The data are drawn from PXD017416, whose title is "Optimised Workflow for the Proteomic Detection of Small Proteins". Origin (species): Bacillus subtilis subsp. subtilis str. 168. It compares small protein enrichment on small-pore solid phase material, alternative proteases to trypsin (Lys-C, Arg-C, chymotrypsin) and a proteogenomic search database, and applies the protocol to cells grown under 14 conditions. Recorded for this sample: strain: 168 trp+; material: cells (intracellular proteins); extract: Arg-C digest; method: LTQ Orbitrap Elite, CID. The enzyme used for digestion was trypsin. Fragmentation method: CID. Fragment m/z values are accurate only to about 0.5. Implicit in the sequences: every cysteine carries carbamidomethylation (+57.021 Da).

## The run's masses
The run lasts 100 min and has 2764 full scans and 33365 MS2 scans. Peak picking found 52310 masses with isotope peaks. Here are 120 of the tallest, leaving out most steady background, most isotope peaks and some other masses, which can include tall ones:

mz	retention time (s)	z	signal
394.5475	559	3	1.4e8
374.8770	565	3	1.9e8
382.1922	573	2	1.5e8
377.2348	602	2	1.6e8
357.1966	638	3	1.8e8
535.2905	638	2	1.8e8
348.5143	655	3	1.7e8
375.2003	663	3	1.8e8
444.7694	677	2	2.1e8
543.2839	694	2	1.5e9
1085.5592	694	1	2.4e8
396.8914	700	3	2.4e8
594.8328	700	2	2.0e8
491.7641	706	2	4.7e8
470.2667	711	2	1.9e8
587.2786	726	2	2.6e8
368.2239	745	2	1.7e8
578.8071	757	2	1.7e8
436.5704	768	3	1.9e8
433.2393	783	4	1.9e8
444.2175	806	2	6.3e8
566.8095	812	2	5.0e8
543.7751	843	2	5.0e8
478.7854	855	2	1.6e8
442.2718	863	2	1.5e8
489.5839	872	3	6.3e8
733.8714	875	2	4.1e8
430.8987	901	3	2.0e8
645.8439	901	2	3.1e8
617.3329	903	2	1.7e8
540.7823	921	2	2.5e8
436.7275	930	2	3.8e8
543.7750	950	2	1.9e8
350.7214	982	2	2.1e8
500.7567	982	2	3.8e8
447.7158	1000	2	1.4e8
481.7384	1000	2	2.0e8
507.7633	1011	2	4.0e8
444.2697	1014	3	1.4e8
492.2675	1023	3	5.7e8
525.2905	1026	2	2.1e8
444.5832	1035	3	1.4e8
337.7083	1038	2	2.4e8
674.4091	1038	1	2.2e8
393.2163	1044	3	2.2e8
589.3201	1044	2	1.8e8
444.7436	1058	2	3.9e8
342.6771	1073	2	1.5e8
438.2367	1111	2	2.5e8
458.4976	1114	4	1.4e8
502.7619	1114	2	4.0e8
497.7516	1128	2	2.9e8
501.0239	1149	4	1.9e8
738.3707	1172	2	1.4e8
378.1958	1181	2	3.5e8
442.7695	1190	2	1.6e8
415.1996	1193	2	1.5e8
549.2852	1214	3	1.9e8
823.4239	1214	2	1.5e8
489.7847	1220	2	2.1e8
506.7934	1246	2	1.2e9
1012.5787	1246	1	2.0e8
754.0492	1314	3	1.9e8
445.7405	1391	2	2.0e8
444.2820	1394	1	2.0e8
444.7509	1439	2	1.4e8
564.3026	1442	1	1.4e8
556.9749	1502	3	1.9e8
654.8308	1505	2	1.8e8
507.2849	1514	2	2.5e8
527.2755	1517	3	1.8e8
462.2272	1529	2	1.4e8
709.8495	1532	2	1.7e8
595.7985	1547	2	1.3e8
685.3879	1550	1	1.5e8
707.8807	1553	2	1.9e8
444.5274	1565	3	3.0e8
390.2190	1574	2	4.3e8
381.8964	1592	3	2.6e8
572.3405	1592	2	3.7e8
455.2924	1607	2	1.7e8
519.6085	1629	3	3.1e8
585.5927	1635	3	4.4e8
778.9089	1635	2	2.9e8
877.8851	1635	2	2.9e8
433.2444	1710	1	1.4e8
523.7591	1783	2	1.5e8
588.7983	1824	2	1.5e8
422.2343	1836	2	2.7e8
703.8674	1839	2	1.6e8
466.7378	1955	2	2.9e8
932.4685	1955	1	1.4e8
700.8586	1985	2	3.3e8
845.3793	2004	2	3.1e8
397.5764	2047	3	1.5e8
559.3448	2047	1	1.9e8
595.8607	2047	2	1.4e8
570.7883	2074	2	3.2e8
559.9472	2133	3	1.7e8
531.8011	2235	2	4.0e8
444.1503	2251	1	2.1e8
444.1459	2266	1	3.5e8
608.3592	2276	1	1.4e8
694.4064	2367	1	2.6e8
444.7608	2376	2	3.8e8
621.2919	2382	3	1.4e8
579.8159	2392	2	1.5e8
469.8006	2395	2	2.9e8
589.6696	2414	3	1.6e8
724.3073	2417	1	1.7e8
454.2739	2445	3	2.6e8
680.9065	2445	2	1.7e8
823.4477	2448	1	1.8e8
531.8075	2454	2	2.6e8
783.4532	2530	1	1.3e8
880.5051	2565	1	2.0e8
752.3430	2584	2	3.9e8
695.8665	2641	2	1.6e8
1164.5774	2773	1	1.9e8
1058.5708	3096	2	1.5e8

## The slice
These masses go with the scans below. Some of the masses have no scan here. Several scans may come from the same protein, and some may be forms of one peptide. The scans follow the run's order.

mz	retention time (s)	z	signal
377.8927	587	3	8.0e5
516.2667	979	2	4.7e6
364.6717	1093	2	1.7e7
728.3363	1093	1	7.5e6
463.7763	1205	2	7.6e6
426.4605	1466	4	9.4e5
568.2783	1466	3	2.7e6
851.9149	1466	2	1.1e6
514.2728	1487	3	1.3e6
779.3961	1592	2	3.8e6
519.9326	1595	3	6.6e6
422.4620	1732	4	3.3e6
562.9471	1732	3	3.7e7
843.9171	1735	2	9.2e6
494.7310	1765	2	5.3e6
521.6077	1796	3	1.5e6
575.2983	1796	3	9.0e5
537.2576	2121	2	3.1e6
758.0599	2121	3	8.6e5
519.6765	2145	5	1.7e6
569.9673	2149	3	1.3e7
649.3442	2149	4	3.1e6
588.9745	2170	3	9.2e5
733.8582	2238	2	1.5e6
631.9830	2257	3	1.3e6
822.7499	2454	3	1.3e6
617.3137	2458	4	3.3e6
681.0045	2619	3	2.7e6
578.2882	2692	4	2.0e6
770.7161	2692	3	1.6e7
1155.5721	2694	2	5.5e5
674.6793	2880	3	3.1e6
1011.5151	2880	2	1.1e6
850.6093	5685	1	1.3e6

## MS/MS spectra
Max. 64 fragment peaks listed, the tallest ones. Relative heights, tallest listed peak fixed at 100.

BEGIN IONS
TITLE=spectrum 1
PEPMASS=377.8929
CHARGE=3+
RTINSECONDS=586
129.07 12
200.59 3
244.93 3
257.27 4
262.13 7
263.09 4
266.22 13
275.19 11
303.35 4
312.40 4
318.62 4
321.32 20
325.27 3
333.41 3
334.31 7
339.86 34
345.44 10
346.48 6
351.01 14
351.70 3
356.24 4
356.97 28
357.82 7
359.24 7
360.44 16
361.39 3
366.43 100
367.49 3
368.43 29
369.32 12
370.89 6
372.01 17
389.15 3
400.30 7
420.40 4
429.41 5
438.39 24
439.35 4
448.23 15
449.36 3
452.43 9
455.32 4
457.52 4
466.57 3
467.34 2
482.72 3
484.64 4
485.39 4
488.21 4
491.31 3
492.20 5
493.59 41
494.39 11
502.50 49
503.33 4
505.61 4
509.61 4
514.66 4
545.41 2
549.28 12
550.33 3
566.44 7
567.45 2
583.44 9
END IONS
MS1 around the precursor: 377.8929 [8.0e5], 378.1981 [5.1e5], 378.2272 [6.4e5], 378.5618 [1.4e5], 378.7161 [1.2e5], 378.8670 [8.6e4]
Ion assignments: y2 +SR at 262.13 | y3 +W at 448.23 | y4 +T at 549.28 | y4(2+) at 275.19 | y7(2+) +VVK at 438.39 | y8(2+) +Q at 502.50 | b2 +KQ at 257.27 | b2(2+) at 129.07 | b3 +V at 356.24 | b4 +V at 455.32 | b5 +K at 583.44 | y4-H2O(2+) at 266.22 | p-H2O(3+) at 372.01 | y3 isotope at 449.36 | y4 isotope at 550.33
Best match: KQVVKTWSR, probability 0.99
From: Small ribosomal subunit protein uS19 (rpsS, P21476)

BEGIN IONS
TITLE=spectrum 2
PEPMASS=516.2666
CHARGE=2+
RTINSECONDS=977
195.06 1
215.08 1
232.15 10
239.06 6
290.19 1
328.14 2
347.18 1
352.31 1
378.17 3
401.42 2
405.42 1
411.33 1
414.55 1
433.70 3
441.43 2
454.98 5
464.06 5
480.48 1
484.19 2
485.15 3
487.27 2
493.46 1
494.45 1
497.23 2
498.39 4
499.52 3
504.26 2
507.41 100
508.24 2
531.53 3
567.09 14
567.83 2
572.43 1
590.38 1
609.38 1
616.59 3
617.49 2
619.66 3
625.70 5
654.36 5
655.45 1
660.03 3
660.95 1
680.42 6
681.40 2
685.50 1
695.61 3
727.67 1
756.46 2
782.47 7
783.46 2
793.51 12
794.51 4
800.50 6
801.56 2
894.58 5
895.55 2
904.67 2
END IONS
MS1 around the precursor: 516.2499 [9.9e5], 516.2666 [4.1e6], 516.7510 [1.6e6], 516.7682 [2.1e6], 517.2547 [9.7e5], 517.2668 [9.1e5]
Ion assignments: y2 +GR at 232.15 | y6 at 680.42 | y7 +I at 793.51 | y8 +T at 894.58 | b2 +HT at 239.06 | b7 at 800.50 | b7-H2O at 782.47 | p-H2O(2+) at 507.41 | y6 isotope at 681.40 | y7 isotope at 794.51 | b7 isotope at 801.56 | y8 isotope at 895.55
Best match: HTIAVYDGR, probability 0.99
From: Small ribosomal subunit protein uS19 (rpsS, P21476)

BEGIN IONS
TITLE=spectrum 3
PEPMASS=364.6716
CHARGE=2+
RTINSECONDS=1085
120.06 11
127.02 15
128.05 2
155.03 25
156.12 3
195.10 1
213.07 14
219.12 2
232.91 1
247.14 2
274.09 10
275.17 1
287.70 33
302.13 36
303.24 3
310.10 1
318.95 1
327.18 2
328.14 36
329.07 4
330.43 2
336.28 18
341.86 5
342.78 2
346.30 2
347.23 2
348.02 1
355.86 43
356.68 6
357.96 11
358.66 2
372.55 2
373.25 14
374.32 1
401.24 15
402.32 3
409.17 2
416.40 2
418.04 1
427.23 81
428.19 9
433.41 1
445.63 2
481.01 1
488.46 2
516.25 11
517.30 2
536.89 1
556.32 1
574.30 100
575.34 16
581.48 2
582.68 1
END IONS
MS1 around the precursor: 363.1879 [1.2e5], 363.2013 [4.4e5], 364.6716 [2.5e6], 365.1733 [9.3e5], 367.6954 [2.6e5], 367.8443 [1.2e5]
Ion assignments: y1 +H at 156.12 | y2 +G at 213.07 | y3 +D at 328.14 | y4 +V at 427.23 | y5 +F at 574.30 | y5(2+) at 287.70 | y6(2+) +P at 336.28 | b2 +GP at 155.03 | b3 +F at 302.13 | b4 +V at 401.24 | b5 +D at 516.25 | a2 at 127.02 | a3 at 274.09 | a4 at 373.25 | p-H2O(2+) at 355.86 | imm(F) at 120.06 | b4 isotope at 402.32 | y4 isotope at 428.19 | b5 isotope at 517.30 | y5 isotope at 575.34
Best match: GPFVDGH, probability 0.99
From: Small ribosomal subunit protein uS19 (rpsS, P21476)

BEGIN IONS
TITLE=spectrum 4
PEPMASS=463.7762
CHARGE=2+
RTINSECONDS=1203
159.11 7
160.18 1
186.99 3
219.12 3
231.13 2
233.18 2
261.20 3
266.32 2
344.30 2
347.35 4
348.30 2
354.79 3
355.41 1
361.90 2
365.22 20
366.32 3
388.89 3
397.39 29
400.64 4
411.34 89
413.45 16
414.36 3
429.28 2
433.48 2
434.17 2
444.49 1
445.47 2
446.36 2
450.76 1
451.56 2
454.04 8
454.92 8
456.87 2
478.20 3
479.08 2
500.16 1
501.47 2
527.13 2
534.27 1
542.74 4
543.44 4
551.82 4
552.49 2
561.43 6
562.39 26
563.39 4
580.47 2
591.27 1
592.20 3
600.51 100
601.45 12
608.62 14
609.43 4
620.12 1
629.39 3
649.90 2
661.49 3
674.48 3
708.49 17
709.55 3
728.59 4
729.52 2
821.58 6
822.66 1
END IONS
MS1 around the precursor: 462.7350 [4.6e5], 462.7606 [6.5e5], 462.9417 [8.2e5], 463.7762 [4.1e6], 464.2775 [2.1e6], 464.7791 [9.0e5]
Ion assignments: y2 +IS at 219.12 | y5 +PVF at 562.39 | y6 +V at 661.49 | b3 +KHV at 365.22 | b5 +PV at 561.43 | b6 +F at 708.49 | b7 +I at 821.58 | b7(2+) at 411.34 | b3-H2O at 347.35 | b5-H2O at 543.44 | y5 isotope at 563.39 | b6 isotope at 709.55 | b7 isotope at 822.66
Best match: KHVPVFIS, probability 0.98
From: Small ribosomal subunit protein uS19 (rpsS, P21476)

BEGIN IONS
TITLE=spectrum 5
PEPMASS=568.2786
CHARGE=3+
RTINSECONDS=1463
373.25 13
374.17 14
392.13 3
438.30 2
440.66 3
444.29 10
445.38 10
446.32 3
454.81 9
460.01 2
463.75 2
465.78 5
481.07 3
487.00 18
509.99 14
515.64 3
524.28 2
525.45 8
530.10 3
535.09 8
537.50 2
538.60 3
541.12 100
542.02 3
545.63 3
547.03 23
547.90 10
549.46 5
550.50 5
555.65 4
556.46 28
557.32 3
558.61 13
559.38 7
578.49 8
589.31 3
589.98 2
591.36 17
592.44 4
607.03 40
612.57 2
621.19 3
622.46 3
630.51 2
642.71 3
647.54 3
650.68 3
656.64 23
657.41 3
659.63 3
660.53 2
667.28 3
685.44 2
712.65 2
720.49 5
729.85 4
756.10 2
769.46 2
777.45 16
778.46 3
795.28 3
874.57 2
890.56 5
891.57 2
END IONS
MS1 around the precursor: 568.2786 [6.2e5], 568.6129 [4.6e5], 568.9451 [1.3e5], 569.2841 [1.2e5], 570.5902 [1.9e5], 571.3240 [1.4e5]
Ion assignments: y3 +PTR at 373.25 | y4 +A at 444.29 | y5 +F at 591.36 | y6 +E at 720.49 | y7 +G at 777.45 | y8 +L at 890.56 | y9(2+) +K at 509.99 | y11(2+) +GH at 607.03 | y12(2+) +V at 656.64 | y13(3+) +M[+15.9949] at 487.00 | b3 +EDM[+15.9949] at 392.13 | b3-H2O at 374.17 | b6-H2O at 667.28 | b8-H2O(2+) at 454.81 | y5 isotope at 592.44 | y8 isotope at 891.57
Best match: EDM[+15.9949]VGHKLGEFAPTR, probability 0.99
From: Small ribosomal subunit protein uS19 (rpsS, P21476)

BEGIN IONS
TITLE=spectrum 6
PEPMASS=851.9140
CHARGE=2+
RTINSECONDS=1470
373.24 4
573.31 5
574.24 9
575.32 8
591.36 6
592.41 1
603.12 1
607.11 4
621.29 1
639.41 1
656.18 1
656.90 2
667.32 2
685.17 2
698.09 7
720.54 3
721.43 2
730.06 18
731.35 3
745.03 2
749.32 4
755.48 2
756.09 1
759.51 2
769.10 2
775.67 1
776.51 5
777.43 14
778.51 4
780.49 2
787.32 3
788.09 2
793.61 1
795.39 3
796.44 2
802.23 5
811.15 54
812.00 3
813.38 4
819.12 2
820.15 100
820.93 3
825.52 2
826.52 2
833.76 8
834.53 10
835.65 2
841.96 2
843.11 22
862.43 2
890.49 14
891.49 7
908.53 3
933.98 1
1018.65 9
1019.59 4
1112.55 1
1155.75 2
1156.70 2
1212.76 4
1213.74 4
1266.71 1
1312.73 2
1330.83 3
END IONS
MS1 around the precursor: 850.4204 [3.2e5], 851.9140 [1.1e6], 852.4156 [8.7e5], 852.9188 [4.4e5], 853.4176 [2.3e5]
Same neutral mass as scan 5, in a different charge state and at about the same time. The peaks in common include that scan's y3, y5, y6, y7, y8 and y11(2+).
Ion assignments: y3 +PTR at 373.24 | y5 +FA at 591.36 | y6 +E at 720.54 | y7 +G at 777.43 | y8 +L at 890.49 | y9 +K at 1018.65 | y10 +H at 1155.75 | y11 +G at 1212.76 | y11(2+) at 607.11 | y13(2+) +M[+15.9949]V at 730.06 | b6 at 685.17 | b7 +K at 813.38 | b10 +LGE at 1112.55 | y5-H2O at 573.31 | y5-NH3 at 574.24 | b7-H2O at 795.39 | b8-H2O at 908.53 | b12-H2O at 1312.73 | p-H2O(2+) at 843.11 | y5 isotope at 592.41 | y6 isotope at 721.43 | y7 isotope at 778.51 | y8 isotope at 891.49 | y9 isotope at 1019.59 | y11 isotope at 1213.74
Best match: EDM[+15.9949]VGHKLGEFAPTR, probability 0.99
From: Small ribosomal subunit protein uS19 (rpsS, P21476)

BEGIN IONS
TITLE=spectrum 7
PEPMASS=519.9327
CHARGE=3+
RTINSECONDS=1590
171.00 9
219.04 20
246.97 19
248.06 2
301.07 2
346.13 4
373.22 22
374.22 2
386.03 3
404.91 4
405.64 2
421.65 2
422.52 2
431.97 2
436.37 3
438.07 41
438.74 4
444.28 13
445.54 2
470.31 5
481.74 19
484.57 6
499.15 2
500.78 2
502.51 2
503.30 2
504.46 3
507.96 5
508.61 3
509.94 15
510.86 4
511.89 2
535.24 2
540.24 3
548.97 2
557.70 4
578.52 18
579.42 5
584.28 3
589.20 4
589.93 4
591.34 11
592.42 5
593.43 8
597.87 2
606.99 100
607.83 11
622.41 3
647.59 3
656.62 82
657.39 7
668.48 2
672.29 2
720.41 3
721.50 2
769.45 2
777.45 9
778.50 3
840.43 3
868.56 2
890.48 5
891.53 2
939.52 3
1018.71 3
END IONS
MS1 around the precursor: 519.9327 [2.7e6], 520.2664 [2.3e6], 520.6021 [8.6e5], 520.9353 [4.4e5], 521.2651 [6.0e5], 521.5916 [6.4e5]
Compared with scan 6, the neutral mass is about 145.04 Da lighter. The peaks in common include scan 6's y3, y5, y6, y7, y8, y9 and y11(2+). Shifted by that mass: that scan's b6 to 540.24 (b5 here), b7 to 668.48 (b6 here).
Ion assignments: y3 +PTR at 373.22 | y4 +A at 444.28 | y5 +F at 591.34 | y6 +E at 720.41 | y7 +G at 777.45 | y8 +L at 890.48 | y9 +K at 1018.71 | y9(2+) at 509.94 | y10(2+) +H at 578.52 | y11(2+) +G at 606.99 | y12(2+) +V at 656.62 | y12(3+) at 438.07 | y13(3+) +M at 481.74 | b2 +DM at 246.97 | b3 +V at 346.13 | b5 +GH at 540.24 | b6 +K at 668.48 | b10(2+) at 557.70 | b11(2+) +A at 593.43 | a2 at 219.04 | y3 isotope at 374.22 | y5 isotope at 592.42 | y7 isotope at 778.50 | y8 isotope at 891.53
Best match: DMVGHKLGEFAPTR, probability 0.99
From: Small ribosomal subunit protein uS19 (rpsS, P21476)

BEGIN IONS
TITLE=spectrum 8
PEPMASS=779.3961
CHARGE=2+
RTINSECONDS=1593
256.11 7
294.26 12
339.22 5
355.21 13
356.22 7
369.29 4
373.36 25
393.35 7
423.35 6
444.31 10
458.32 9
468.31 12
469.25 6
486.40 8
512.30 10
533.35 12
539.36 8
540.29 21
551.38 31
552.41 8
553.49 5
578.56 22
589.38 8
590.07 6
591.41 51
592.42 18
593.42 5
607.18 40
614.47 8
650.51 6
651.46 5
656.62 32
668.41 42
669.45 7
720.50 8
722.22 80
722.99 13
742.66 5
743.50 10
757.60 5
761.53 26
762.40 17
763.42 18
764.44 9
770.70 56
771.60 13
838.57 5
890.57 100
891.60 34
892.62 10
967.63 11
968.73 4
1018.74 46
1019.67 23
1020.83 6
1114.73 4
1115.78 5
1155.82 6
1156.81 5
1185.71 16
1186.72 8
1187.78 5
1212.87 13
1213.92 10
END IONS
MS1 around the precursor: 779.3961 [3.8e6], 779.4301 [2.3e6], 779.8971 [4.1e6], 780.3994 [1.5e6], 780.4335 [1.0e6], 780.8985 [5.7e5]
The same neutral mass as scan 7, in a different charge state and at about the same time. The peaks in common include that scan's y4, y5, y6, y8, y9, y10(2+), y11(2+) and y12(2+).
Ion assignments: y3 +PTR at 373.36 | y4 +A at 444.31 | y5 +F at 591.41 | y6 +E at 720.50 | y8 +LG at 890.57 | y9 +K at 1018.74 | y10 +H at 1155.82 | y10(2+) at 578.56 | y11 +G at 1212.87 | y11(2+) at 607.18 | y12(2+) +V at 656.62 | y13(2+) +M at 722.22 | b5 at 540.29 | b6 +K at 668.41 | b8 +LG at 838.57 | b9 +E at 967.63 | b10 +F at 1114.73 | b11 +A at 1185.71 | b6-H2O at 650.51 | b7-H2O at 763.42 | a5 at 512.30 | p-H2O(2+) at 770.70 | y5 isotope at 592.42 | b6 isotope at 669.45 | y8 isotope at 891.60 | b9 isotope at 968.73 | y9 isotope at 1019.67 | y10 isotope at 1156.81 | b11 isotope at 1186.72 | y11 isotope at 1213.92
Best match: DMVGHKLGEFAPTR, probability 0.99
From: Small ribosomal subunit protein uS19 (rpsS, P21476)

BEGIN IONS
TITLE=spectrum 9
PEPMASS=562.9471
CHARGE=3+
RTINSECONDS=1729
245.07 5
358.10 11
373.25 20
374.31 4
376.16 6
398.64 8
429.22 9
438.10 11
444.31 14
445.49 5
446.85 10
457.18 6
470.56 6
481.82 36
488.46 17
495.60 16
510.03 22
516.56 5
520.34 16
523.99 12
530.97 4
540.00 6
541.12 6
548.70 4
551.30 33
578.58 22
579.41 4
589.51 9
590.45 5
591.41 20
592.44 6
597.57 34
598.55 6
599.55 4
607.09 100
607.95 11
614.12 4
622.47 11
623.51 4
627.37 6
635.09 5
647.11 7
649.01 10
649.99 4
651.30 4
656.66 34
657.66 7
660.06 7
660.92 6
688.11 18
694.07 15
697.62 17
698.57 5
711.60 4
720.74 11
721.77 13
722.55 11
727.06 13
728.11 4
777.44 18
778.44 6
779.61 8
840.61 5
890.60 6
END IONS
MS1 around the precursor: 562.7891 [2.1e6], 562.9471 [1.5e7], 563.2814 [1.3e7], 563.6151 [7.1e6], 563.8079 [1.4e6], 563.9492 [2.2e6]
Compared with scan 6, the neutral mass is about 15.99 Da lighter. The peaks in common include that scan's y3, y5, y7, y8 and y11(2+). Moved by the same mass, divided by the ion's charge: scan 6's y13(2+) to 721.77.
Ion assignments: y3 +PTR at 373.25 | y4 +A at 444.31 | y5 +F at 591.41 | y7 +GE at 777.44 | y8 +L at 890.60 | y9(2+) +K at 510.03 | y10(2+) +H at 578.58 | y11(2+) +G at 607.09 | y12(2+) +V at 656.66 | y12(3+) at 438.10 | y13(2+) +M at 721.77 | y13(3+) at 481.82 | y14(2+) +D at 779.61 | y14(3+) at 520.34 | b2 +ED at 245.07 | b3 +M at 376.16 | b11(2+) at 622.47 | b3-H2O at 358.10 | b4-H2O at 457.18 | b6-H2O at 651.30 | b8-H2O(2+) at 446.85 | b12-H2O(2+) at 649.01 | b13-H2O(2+) at 697.62 | y3 isotope at 374.31 | y4 isotope at 445.49 | y5 isotope at 592.44 | y7 isotope at 778.44
Best match: EDMVGHKLGEFAPTR, probability 0.99
From: Small ribosomal subunit protein uS19 (rpsS, P21476)

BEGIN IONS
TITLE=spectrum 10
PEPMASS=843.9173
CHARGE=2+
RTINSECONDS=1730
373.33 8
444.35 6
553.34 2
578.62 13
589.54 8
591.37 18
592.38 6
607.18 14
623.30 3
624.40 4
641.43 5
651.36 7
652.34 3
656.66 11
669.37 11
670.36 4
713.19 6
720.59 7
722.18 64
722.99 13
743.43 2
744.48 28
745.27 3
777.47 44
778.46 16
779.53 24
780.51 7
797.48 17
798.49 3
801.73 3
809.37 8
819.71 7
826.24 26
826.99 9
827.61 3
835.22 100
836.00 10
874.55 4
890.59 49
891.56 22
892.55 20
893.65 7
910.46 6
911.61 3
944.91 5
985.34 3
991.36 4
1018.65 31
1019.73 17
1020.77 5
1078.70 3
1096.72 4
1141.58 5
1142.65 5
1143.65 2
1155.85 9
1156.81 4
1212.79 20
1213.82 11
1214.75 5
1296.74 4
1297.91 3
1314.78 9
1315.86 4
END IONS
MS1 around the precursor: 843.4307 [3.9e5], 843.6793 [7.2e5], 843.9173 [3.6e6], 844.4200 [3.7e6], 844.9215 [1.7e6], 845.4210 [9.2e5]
Same neutral mass as scan 9, at another charge and at about the same time. The peaks in common include that scan's y4, y5, y7, y8, y10(2+), y11(2+), y12(2+) and y13(2+).
Ion assignments: y3 +PTR at 373.33 | y4 +A at 444.35 | y5 +F at 591.37 | y6 +E at 720.59 | y7 +G at 777.47 | y8 +L at 890.59 | y9 +K at 1018.65 | y10 +H at 1155.85 | y10(2+) at 578.62 | y11 +G at 1212.79 | y11(2+) at 607.18 | y12(2+) +V at 656.66 | y13(2+) +M at 722.18 | b6 at 669.37 | b7 +K at 797.48 | b8 +L at 910.46 | b10 +GE at 1096.72 | b12 +FA at 1314.78 | b6-H2O at 651.36 | b10-H2O at 1078.70 | b12-H2O at 1296.74 | a6 at 641.43 | y14(2+) or b7-H2O at 779.53 | p-H2O(2+) at 835.22 | y5 isotope at 592.38 | b6 isotope at 670.36 | y7 isotope at 778.46 | b7 isotope at 798.49 | y8 isotope at 891.56 | b8 isotope at 911.61 | y9 isotope at 1019.73 | y10 isotope at 1156.81 | y11 isotope at 1213.82 | b12-H2O isotope at 1297.91 | b12 isotope at 1315.86
Best match: EDMVGHKLGEFAPTR, probability 0.99
From: Small ribosomal subunit protein uS19 (rpsS, P21476)

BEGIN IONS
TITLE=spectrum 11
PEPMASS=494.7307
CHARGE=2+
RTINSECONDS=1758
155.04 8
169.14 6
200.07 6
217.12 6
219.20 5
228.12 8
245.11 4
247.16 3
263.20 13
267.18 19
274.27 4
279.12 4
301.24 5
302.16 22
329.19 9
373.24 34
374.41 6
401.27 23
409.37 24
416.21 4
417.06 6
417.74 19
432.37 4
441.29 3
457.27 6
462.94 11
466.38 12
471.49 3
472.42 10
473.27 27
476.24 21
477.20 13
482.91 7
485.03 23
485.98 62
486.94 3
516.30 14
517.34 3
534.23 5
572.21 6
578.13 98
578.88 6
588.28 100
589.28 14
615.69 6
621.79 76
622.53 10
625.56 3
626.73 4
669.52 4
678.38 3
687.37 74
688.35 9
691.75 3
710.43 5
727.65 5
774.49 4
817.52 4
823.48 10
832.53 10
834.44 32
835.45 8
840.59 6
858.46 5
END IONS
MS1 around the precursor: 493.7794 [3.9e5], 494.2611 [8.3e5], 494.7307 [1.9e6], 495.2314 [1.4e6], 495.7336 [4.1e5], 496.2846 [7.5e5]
Compared with scan 3, this peptide measures about 260.12 Da heavier. The peaks in common include scan 3's b2, b3, b4 and b5. Shifted by that mass: scan 3's y1 to 416.21 (y3 here), y2 to 473.27 (y4 here), y3 to 588.28 (y5 here), y4 to 687.37 (y6 here), y5 to 834.44 (y7 here).
Ion assignments: y2 +LM[+15.9949] at 279.12 | y3 +H at 416.21 | y4 +G at 473.27 | y5 +D at 588.28 | y6 +V at 687.37 | y7 +F at 834.44 | y7(2+) at 417.74 | y8(2+) +P at 466.38 | b2 +GP at 155.04 | b3 +F at 302.16 | b4 +V at 401.27 | b5 +D at 516.30 | b7 +GH at 710.43 | b8 +L at 823.48 | a3 at 274.27 | p-H2O(2+) at 485.98 | b5 isotope at 517.34 | y5 isotope at 589.28 | y6 isotope at 688.35 | y7 isotope at 835.45
Best match: GPFVDGHLM[+15.9949], probability 0.99
From: Small ribosomal subunit protein uS19 (rpsS, P21476)

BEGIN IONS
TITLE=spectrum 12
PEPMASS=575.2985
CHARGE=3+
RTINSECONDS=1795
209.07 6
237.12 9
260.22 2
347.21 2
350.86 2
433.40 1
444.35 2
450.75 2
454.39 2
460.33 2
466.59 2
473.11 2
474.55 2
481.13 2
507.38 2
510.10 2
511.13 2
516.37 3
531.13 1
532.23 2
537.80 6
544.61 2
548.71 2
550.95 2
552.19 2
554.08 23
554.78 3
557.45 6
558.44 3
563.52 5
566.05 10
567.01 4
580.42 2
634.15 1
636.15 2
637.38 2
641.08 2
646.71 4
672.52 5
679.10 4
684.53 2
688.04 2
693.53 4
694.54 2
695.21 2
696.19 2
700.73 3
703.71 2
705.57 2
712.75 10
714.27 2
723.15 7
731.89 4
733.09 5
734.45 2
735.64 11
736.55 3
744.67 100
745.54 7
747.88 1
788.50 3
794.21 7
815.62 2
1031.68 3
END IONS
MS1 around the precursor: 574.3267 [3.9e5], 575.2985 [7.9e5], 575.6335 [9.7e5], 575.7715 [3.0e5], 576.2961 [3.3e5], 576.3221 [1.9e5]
Ion assignments: y7 at 815.62 | y9 +SE at 1031.68 | y9(2+) at 516.37 | y11(2+) +FI at 646.71 | y13(2+) +PV at 744.67 | y14(2+) +V at 794.21 | b2 +HV at 237.12 | b5 +PVF at 580.42 | b6 +I at 693.53 | b13(2+) at 733.09 | y13-H2O(2+) at 735.64 | b6 isotope at 694.54
Best match: HVPVFISEDM[+15.9949]VGHKL, probability 0.99
From: Small ribosomal subunit protein uS19 (rpsS, P21476)

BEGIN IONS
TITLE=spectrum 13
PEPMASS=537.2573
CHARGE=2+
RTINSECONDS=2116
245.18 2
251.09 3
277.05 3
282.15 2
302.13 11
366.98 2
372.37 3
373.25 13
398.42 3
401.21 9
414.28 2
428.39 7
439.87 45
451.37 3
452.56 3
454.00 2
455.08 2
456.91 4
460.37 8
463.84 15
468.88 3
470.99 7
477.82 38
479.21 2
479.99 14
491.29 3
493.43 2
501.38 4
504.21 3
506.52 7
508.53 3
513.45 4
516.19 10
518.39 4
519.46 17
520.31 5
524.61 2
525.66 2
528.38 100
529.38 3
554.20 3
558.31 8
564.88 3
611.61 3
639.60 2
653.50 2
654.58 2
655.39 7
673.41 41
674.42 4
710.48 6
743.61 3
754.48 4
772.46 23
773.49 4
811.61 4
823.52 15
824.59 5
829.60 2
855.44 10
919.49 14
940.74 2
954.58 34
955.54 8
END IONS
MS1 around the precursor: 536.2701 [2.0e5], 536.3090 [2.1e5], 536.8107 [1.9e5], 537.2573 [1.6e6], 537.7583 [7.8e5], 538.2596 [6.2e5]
Relative to scan 3, this peptide measures about 345.17 Da heavier. Recurring here: scan 3's b3, b4 and b5. Moved by the same mass: that scan's y1 to 501.38 (y4 here), y2 to 558.31 (y5 here), y3 to 673.41 (y6 here), y4 to 772.46 (y7 here), y5 to 919.49 (y8 here).
Ion assignments: y2 +MT at 251.09 | y4 +HL at 501.38 | y5 +G at 558.31 | y6 +D at 673.41 | y7 +V at 772.46 | y8 +F at 919.49 | b3 +GPF at 302.13 | b4 +V at 401.21 | b5 +D at 516.19 | b7 +GH at 710.48 | b8 +L at 823.52 | b9 +M at 954.58 | b9(2+) at 477.82 | y6-H2O at 655.39 | y7-H2O at 754.48 | a4 at 373.25 | p-H2O(2+) at 528.38 | y6 isotope at 674.42 | y7 isotope at 773.49 | b8 isotope at 824.59 | b9 isotope at 955.54
Best match: GPFVDGHLMT, probability 0.99
From: Small ribosomal subunit protein uS19 (rpsS, P21476)

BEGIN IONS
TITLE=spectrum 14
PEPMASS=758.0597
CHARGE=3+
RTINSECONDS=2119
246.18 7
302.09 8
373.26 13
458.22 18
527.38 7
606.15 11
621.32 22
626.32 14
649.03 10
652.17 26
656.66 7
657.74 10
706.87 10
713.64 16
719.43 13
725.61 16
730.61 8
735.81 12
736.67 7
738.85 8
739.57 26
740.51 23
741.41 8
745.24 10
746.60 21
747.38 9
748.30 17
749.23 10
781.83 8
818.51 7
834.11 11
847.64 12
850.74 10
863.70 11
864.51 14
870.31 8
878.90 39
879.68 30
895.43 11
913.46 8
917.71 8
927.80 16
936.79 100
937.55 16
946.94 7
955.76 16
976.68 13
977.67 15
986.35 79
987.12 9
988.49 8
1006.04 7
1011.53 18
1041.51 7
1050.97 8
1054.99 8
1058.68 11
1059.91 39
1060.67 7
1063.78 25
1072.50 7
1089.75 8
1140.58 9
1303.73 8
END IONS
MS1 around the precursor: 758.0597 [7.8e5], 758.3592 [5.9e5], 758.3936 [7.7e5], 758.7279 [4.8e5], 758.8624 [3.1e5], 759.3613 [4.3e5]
Ion assignments: y5 at 606.15 | y6 +L at 719.43 | y7 +K at 847.64 | y8 +E at 976.68 | y9 +I at 1089.75 | y12(2+) +MTK at 725.61 | y13(2+) +L at 781.83 | y14(2+) +H at 850.74 | y15(2+) +G at 878.90 | y16(2+) +D at 936.79 | y17(2+) +V at 986.35 | y17(3+) at 657.74 | y18(2+) +F at 1059.91 | y18(3+) at 706.87 | b3 +GPF at 302.09 | b12(2+) at 649.03 | b13(2+) +E at 713.64 | b15(2+) +KL at 834.11 | b17(2+) +NE at 955.76 | b18(2+) +T at 1006.04 | b19(2+) +D at 1063.78 | y9-NH3 at 1072.50 | a4 at 373.26
Best match: GPFVDGHLMTKIEKLNETDK, probability 0.99
From: Small ribosomal subunit protein uS19 (rpsS, P21476)

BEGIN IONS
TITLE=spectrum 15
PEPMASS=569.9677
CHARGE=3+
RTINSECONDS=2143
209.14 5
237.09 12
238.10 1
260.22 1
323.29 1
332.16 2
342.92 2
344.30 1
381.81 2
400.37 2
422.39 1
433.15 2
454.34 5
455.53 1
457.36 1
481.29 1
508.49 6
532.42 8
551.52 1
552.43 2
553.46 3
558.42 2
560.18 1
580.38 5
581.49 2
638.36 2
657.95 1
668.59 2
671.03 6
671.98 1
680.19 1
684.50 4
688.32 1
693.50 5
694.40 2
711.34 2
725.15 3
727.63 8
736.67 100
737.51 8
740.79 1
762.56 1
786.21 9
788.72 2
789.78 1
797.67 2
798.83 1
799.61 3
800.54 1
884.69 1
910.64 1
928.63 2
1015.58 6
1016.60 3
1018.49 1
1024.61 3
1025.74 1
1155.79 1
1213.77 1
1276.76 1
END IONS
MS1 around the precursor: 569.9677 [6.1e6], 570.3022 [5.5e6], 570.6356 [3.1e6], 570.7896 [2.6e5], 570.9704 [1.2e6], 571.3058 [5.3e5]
Compared with scan 12, the neutral mass is about 15.99 Da lighter. Recurring here: that scan's b2, b5 and b6. Moved by the same mass, divided by the ion's charge: scan 12's b13(2+) to 725.15, y7 to 799.61, y9 to 1015.58, y9(2+) to 508.49, y13(2+) to 736.67.
Ion assignments: y4 at 454.34 | y5 +V at 553.46 | y6 +M at 684.50 | y6(2+) at 342.92 | y7 +D at 799.61 | y7(2+) at 400.37 | y9 +SE at 1015.58 | y9(2+) at 508.49 | y13(2+) at 736.67 | y14(2+) +V at 786.21 | b2 +HV at 237.09 | b5 +PVF at 580.38 | b6 +I at 693.50 | b9 +SED at 1024.61 | b13(2+) at 725.15 | y13-H2O(2+) at 727.63 | a2 at 209.14 | a5 at 552.43 | y4 isotope at 455.53 | b5 isotope at 581.49 | b6 isotope at 694.40 | y7 isotope at 800.54 | y9 isotope at 1016.60 | b9 isotope at 1025.74
Best match: HVPVFISEDMVGHKL, probability 0.99
From: Small ribosomal subunit protein uS19 (rpsS, P21476)

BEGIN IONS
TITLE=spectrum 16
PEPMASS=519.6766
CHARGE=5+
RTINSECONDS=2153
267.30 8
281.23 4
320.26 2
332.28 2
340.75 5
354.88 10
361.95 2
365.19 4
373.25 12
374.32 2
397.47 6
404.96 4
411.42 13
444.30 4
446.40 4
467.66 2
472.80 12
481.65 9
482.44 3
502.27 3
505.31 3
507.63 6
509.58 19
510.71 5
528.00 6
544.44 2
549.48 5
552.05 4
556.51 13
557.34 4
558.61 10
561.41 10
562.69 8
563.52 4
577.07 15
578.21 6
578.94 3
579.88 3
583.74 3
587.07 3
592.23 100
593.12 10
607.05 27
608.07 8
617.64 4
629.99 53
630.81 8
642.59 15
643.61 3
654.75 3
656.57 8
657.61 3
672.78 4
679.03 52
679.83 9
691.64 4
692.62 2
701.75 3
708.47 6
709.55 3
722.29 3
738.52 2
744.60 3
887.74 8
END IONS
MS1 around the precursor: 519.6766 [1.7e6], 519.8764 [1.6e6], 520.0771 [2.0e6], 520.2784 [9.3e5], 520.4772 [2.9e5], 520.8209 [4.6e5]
Against scan 9, the neutral mass is about 907.53 Da heavier. The peaks in common include scan 9's y3, y11(2+) and y13(3+).
Ion assignments: y3 +PTR at 373.25 | y11(2+) at 607.05 | y13(3+) +MV at 481.65 | y16(3+) +SED at 592.23 | y17(3+) +I at 629.99 | y18(3+) +F at 679.03 | b3 +KHV at 365.19 | b5 +PV at 561.41 | b6 +F at 708.47 | b6(2+) at 354.88 | b7(2+) +I at 411.42 | b10(2+) +SED at 577.07 | b11(2+) +M at 642.59 | y3 isotope at 374.32 | b6 isotope at 709.55
Best match: KHVPVFISEDMVGHKLGEFAPTR, probability 0.99
From: Small ribosomal subunit protein uS19 (rpsS, P21476)

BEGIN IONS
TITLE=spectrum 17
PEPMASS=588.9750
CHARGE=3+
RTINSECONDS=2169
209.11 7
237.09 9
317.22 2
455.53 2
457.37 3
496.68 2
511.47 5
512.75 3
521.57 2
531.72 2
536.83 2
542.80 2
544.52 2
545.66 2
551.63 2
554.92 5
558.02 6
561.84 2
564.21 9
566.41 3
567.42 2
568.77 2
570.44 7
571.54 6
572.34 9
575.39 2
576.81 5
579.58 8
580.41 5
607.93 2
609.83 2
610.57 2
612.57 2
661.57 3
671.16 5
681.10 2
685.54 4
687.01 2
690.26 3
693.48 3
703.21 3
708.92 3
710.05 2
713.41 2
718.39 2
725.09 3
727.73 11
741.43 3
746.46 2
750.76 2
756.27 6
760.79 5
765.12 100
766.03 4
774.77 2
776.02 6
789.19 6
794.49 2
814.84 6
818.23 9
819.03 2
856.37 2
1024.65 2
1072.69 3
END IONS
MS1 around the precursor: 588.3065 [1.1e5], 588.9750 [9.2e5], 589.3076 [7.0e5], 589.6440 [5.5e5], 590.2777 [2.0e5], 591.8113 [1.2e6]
Relative to scan 15, this peptide measures about 57.02 Da heavier. The peaks in common include scan 15's b2, b6, b9 and b13(2+). Moved by the same mass, divided by the ion's charge: scan 15's y4 to 511.47 (y5 here), y5 to 610.57 (y6 here), y6 to 741.43 (y7 here), y9 to 1072.69 (y10 here), y9(2+) to 536.83 (y10(2+) here).
Ion assignments: y5 at 511.47 | y6 +V at 610.57 | y7 +M at 741.43 | y10 +SED at 1072.69 | y10(2+) at 536.83 | y14(2+) at 765.12 | b2 +HV at 237.09 | b6 at 693.48 | b9 +SED at 1024.65 | b13(2+) at 725.09 | b14(2+) +K at 789.19 | b15(3+) +L at 564.21
Best match: HVPVFISEDMVGHKLG, probability 0.99
From: Small ribosomal subunit protein uS19 (rpsS, P21476)

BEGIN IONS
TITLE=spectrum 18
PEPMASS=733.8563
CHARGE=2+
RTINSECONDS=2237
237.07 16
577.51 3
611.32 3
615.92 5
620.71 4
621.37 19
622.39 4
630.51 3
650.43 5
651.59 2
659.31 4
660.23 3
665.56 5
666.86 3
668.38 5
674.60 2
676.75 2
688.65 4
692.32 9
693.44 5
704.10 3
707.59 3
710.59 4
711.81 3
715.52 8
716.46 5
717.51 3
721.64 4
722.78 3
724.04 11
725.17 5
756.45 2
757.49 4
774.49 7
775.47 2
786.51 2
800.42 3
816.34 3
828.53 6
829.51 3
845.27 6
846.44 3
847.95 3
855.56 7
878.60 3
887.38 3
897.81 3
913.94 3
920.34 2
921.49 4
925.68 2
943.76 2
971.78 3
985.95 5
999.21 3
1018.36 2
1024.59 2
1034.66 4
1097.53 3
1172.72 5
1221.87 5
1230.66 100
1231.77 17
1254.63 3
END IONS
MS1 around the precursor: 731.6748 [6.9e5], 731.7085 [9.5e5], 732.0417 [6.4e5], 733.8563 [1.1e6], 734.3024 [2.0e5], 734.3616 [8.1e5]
Relative to scan 15, the neutral mass is about 241.18 Da lighter. Recurring here: that scan's b2 and b9. Moved by the same mass: scan 15's y9 to 774.49 (y7 here).
Ion assignments: y7 at 774.49 | y8 +I at 887.38 | y9 +F at 1034.66 | y11 +PV at 1230.66 | b2 +HV at 237.07 | b9 at 1024.59 | b11 +MV at 1254.63 | y7-H2O at 756.45 | y7 isotope at 775.47 | y11 isotope at 1231.77
Best match: HVPVFISEDMVGH, probability 0.99
From: Small ribosomal subunit protein uS19 (rpsS, P21476)

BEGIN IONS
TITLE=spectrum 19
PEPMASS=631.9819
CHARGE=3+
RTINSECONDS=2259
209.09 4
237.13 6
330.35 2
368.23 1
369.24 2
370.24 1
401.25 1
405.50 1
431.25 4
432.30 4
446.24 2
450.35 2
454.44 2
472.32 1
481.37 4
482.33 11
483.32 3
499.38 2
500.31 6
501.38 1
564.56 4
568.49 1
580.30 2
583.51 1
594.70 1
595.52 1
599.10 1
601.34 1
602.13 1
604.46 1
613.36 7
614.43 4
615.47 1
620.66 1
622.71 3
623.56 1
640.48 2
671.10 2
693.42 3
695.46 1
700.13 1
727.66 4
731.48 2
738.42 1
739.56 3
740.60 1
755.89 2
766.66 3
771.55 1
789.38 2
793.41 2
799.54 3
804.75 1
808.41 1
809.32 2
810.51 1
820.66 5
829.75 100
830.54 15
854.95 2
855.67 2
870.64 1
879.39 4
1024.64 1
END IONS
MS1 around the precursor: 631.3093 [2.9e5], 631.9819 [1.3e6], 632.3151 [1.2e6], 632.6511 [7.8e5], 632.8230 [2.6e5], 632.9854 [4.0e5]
Against scan 17, this peptide measures about 129.02 Da heavier. Shared peaks include that scan's b2 and b6. Shifted by that mass, divided by the ion's charge: scan 17's y5 to 640.48 (y6 here), y6 to 739.56 (y7 here), y14(2+) to 829.75 (y15(2+) here).
Ion assignments: y4 at 446.24 | y6 +GH at 640.48 | y7 +V at 739.56 | y15(2+) at 829.75 | b2 +HV at 237.13 | b6 at 693.42 | y15-H2O(2+) at 820.66 | a2 at 209.09 | y13-H2O(3+) or y13-NH3(3+) at 482.33 | y7 isotope at 740.60
Best match: HVPVFISEDMVGHKLGE, probability 0.99
From: Small ribosomal subunit protein uS19 (rpsS, P21476)

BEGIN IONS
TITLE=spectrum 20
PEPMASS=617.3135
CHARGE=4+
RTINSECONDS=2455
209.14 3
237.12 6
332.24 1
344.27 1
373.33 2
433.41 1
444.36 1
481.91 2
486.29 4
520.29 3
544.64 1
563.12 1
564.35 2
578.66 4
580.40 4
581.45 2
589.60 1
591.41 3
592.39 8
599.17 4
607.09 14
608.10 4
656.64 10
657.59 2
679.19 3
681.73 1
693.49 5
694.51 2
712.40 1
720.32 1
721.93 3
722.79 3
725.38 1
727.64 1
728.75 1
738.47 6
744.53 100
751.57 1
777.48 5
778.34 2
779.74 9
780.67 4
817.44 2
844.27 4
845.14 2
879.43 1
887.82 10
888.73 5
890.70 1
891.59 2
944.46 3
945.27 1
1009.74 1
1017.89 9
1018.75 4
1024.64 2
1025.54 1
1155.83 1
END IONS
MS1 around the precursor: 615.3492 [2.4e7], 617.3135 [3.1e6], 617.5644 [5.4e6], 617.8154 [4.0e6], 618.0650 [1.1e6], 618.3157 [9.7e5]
Compared with scan 16, the neutral mass is about 128.12 Da lighter. Recurring here: that scan's y11(2+) and y16(3+). Moved by the same mass: that scan's b3 to 237.12 (b2 here), b6 to 580.40 (b5 here).
Ion assignments: y5 at 591.41 | y7 +GE at 777.48 | y11(2+) at 607.09 | y13(2+) +MV at 721.93 | y14(2+) +D at 779.74 | y15(2+) +E at 844.27 | y16(2+) +S at 887.82 | y16(3+) at 592.39 | y18(2+) +FI at 1017.89 | y20(3+) +PV at 744.53 | b2 +HV at 237.12 | b5 +PVF at 580.40 | b6 +I at 693.49 | a2 at 209.14 | y12(2+) or b12(2+) at 656.64 | b5 isotope at 581.45 | b6 isotope at 694.51 | y7 isotope at 778.34
Best match: HVPVFISEDMVGHKLGEFAPTR, probability 0.99
From: Small ribosomal subunit protein uS19 (rpsS, P21476)

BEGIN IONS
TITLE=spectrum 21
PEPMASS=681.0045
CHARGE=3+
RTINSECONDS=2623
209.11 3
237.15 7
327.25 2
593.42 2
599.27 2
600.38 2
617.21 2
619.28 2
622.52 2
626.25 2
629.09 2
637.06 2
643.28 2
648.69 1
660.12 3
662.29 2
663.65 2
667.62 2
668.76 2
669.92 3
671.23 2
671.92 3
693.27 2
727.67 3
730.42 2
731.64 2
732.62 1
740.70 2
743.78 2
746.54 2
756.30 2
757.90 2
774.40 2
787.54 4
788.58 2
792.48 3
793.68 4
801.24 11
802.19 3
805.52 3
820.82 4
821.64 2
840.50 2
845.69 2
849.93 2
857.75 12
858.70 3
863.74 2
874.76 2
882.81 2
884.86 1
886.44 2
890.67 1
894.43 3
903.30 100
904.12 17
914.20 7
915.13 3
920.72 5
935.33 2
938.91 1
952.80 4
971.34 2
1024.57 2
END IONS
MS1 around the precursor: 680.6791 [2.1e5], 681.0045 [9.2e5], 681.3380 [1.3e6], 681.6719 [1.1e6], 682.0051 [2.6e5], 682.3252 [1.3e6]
Compared with scan 19, the neutral mass is about 147.07 Da heavier. The peaks in common include that scan's b2 and b6. Moved by the same mass, divided by the ion's charge: that scan's y6 to 787.54 (y7 here), y15(2+) to 903.30 (y16(2+) here).
Ion assignments: y7 at 787.54 | y13(2+) at 731.64 | y16(2+) +PVF at 903.30 | b2 +HV at 237.15 | b6 at 693.27 | a2 at 209.11 | y7 isotope at 788.58
Best match: HVPVFISEDMVGHKLGEF, probability 0.99
From: Small ribosomal subunit protein uS19 (rpsS, P21476)

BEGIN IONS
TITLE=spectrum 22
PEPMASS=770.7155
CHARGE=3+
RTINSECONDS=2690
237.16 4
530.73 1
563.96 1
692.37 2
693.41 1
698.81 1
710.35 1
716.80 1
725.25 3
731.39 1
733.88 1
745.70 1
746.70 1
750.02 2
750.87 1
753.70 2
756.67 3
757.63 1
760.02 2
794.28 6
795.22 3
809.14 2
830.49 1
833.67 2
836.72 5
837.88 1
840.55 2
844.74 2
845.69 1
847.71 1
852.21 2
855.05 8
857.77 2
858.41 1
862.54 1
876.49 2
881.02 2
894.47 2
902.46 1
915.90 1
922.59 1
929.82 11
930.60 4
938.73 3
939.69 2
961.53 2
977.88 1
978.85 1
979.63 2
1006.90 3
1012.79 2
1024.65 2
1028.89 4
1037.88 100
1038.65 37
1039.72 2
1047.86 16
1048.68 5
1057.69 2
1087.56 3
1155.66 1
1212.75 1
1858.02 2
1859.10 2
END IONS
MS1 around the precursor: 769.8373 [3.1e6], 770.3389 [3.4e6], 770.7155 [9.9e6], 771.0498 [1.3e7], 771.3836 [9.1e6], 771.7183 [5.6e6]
Ion assignments: y19(2+) at 1037.88 | b2 +HV at 237.16 | b17(2+) at 938.73 | b19(2+) +FA at 1047.86 | b15-H2O(2+) at 836.72 | b17-H2O at 1858.02 | b17-H2O(2+) or b17-NH3(2+) at 929.82 | b17-H2O isotope at 1859.10
Best match: HVPVFISEDMVGHKLGEFAPT, probability 0.99
From: Small ribosomal subunit protein uS19 (rpsS, P21476)

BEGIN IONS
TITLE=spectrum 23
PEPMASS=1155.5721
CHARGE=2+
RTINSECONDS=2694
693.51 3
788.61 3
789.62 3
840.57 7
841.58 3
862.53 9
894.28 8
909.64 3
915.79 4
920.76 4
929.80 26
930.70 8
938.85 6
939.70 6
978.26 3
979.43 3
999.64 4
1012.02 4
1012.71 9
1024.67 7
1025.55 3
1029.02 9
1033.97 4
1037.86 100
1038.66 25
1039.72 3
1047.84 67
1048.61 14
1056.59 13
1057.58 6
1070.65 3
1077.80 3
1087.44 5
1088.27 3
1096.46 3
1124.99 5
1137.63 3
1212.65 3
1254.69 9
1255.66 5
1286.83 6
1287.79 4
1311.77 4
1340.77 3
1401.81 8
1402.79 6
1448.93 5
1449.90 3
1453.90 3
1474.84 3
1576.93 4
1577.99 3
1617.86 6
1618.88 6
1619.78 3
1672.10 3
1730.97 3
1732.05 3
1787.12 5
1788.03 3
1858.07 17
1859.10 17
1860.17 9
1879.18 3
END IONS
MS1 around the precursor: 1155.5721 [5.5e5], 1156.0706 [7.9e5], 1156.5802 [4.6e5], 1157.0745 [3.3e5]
Against scan 21, this peptide measures about 269.14 Da heavier. The peaks in common include that scan's b6. Shifted by that mass, divided by the ion's charge: scan 21's y7 to 1056.59 (y10 here), y16(2+) to 1037.86 (y19(2+) here).
Ion assignments: y8 at 862.53 | y9 +H at 999.64 | y10 +G at 1056.59 | y12 +MV at 1286.83 | y13 +D at 1401.81 | y15 +SE at 1617.86 | y16 +I at 1730.97 | y17(2+) +F at 939.70 | y19(2+) +PV at 1037.86 | b6 at 693.51 | b8 +SE at 909.64 | b9 +D at 1024.67 | b11 +MV at 1254.69 | b12 +G at 1311.77 | b13 +H at 1448.93 | b14 +K at 1576.93 | b19(2+) at 1047.84 | b15-H2O at 1672.10 | b17-H2O at 1858.07 | b17-H2O(2+) at 929.80 | b9 isotope at 1025.55 | y10 isotope at 1057.58 | b11 isotope at 1255.66 | y12 isotope at 1287.79 | y13 isotope at 1402.79 | b13 isotope at 1449.90 | b14 isotope at 1577.99 | y15 isotope at 1618.88 | y16 isotope at 1732.05 | b17-H2O isotope at 1859.10
Best match: HVPVFISEDMVGHKLGEFAPT, probability 0.99
From: Small ribosomal subunit protein uS19 (rpsS, P21476)

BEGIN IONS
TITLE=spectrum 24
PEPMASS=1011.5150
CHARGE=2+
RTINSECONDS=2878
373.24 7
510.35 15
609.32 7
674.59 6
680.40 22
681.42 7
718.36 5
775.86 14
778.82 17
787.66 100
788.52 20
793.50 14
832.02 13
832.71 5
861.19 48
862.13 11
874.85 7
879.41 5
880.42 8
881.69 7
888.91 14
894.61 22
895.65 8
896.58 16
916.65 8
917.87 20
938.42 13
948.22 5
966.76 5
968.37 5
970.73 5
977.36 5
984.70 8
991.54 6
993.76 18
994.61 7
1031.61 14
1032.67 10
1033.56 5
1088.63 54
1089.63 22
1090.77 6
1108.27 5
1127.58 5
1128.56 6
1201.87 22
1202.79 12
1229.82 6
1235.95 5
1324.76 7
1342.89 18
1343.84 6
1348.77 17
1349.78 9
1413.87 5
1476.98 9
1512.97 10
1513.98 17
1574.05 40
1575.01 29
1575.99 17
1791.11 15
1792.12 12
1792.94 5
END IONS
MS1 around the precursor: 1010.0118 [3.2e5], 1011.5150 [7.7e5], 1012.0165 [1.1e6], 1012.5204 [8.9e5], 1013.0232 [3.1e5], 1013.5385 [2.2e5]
Relative to scan 2, this peptide measures about 990.50 Da heavier. The peaks in common include that scan's y6, y7 and y8. Shifted by that mass: that scan's b2 to 1229.82 (b11 here), b7 to 1791.11 (b16 here).
Ion assignments: y4 at 510.35 | y5 +V at 609.32 | y6 +A at 680.40 | y7 +I at 793.50 | y8 +T at 894.61 | y9 +H at 1031.61 | y10 +G at 1088.63 | y11 +I at 1201.87 | y12 +F at 1348.77 | y13 +Q at 1476.98 | y14 +P at 1574.05 | y14(2+) at 787.66 | y15(2+) +F at 861.19 | y16(2+) +I at 917.87 | y17(2+) +T at 968.37 | b6 at 674.59 | b9 +FIG at 991.54 | b10 +H at 1128.56 | b11 +T at 1229.82 | b12 +I at 1342.89 | b13 +A at 1413.87 | b14 +V at 1512.97 | b16 +YD at 1791.11 | b8-H2O at 916.65 | b12-H2O at 1324.76 | y6 isotope at 681.42 | y8 isotope at 895.65 | y9 isotope at 1032.67 | y10 isotope at 1089.63 | y11 isotope at 1202.79 | b12 isotope at 1343.84 | y12 isotope at 1349.78 | y14 isotope at 1575.01 | b16 isotope at 1792.12
Best match: STIFPQFIGHTIAVYDGR, probability 0.99
From: Small ribosomal subunit protein uS19 (rpsS, P21476)

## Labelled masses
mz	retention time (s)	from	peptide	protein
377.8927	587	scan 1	KQVVKTWSR	rpsS
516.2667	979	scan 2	HTIAVYDGR	rpsS
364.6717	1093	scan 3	GPFVDGH	rpsS
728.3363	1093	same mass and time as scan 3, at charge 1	GPFVDGH	rpsS
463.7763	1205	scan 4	KHVPVFIS	rpsS
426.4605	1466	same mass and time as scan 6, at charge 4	EDM[+15.9949]VGHKLGEFAPTR	rpsS
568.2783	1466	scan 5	EDM[+15.9949]VGHKLGEFAPTR	rpsS
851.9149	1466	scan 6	EDM[+15.9949]VGHKLGEFAPTR	rpsS
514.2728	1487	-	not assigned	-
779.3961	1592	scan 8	DMVGHKLGEFAPTR	rpsS
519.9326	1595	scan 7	DMVGHKLGEFAPTR	rpsS
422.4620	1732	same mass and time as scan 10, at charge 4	EDMVGHKLGEFAPTR	rpsS
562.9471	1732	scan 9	EDMVGHKLGEFAPTR	rpsS
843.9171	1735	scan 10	EDMVGHKLGEFAPTR	rpsS
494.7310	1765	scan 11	GPFVDGHLM[+15.9949]	rpsS
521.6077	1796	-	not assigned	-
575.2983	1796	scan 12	HVPVFISEDM[+15.9949]VGHKL	rpsS
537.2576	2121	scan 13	GPFVDGHLMT	rpsS
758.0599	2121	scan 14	GPFVDGHLMTKIEKLNETDK	rpsS
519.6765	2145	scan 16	KHVPVFISEDMVGHKLGEFAPTR	rpsS
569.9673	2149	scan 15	HVPVFISEDMVGHKL	rpsS
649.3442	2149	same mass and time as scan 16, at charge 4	KHVPVFISEDMVGHKLGEFAPTR	rpsS
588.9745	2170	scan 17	HVPVFISEDMVGHKLG	rpsS
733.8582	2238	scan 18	HVPVFISEDMVGH	rpsS
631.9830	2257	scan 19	HVPVFISEDMVGHKLGE	rpsS
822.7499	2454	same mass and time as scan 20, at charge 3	HVPVFISEDMVGHKLGEFAPTR	rpsS
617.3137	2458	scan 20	HVPVFISEDMVGHKLGEFAPTR	rpsS
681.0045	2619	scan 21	HVPVFISEDMVGHKLGEF	rpsS
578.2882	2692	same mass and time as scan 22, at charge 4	HVPVFISEDMVGHKLGEFAPT	rpsS
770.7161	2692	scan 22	HVPVFISEDMVGHKLGEFAPT	rpsS
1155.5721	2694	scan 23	HVPVFISEDMVGHKLGEFAPT	rpsS
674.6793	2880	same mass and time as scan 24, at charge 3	STIFPQFIGHTIAVYDGR	rpsS
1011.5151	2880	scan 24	STIFPQFIGHTIAVYDGR	rpsS
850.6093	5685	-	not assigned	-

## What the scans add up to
- Scans 1, 2, 3, 4, 5, 6, 7, 8, 9, 10, 11, 12, 13, 14, 15, 16, 17, 18, 19, 20, 21, 22, 23 and 24: 18 peptides of Small ribosomal subunit protein uS19 (rpsS, P21476). These scans cover residues 8-36 and 38-78 of its 92 residues.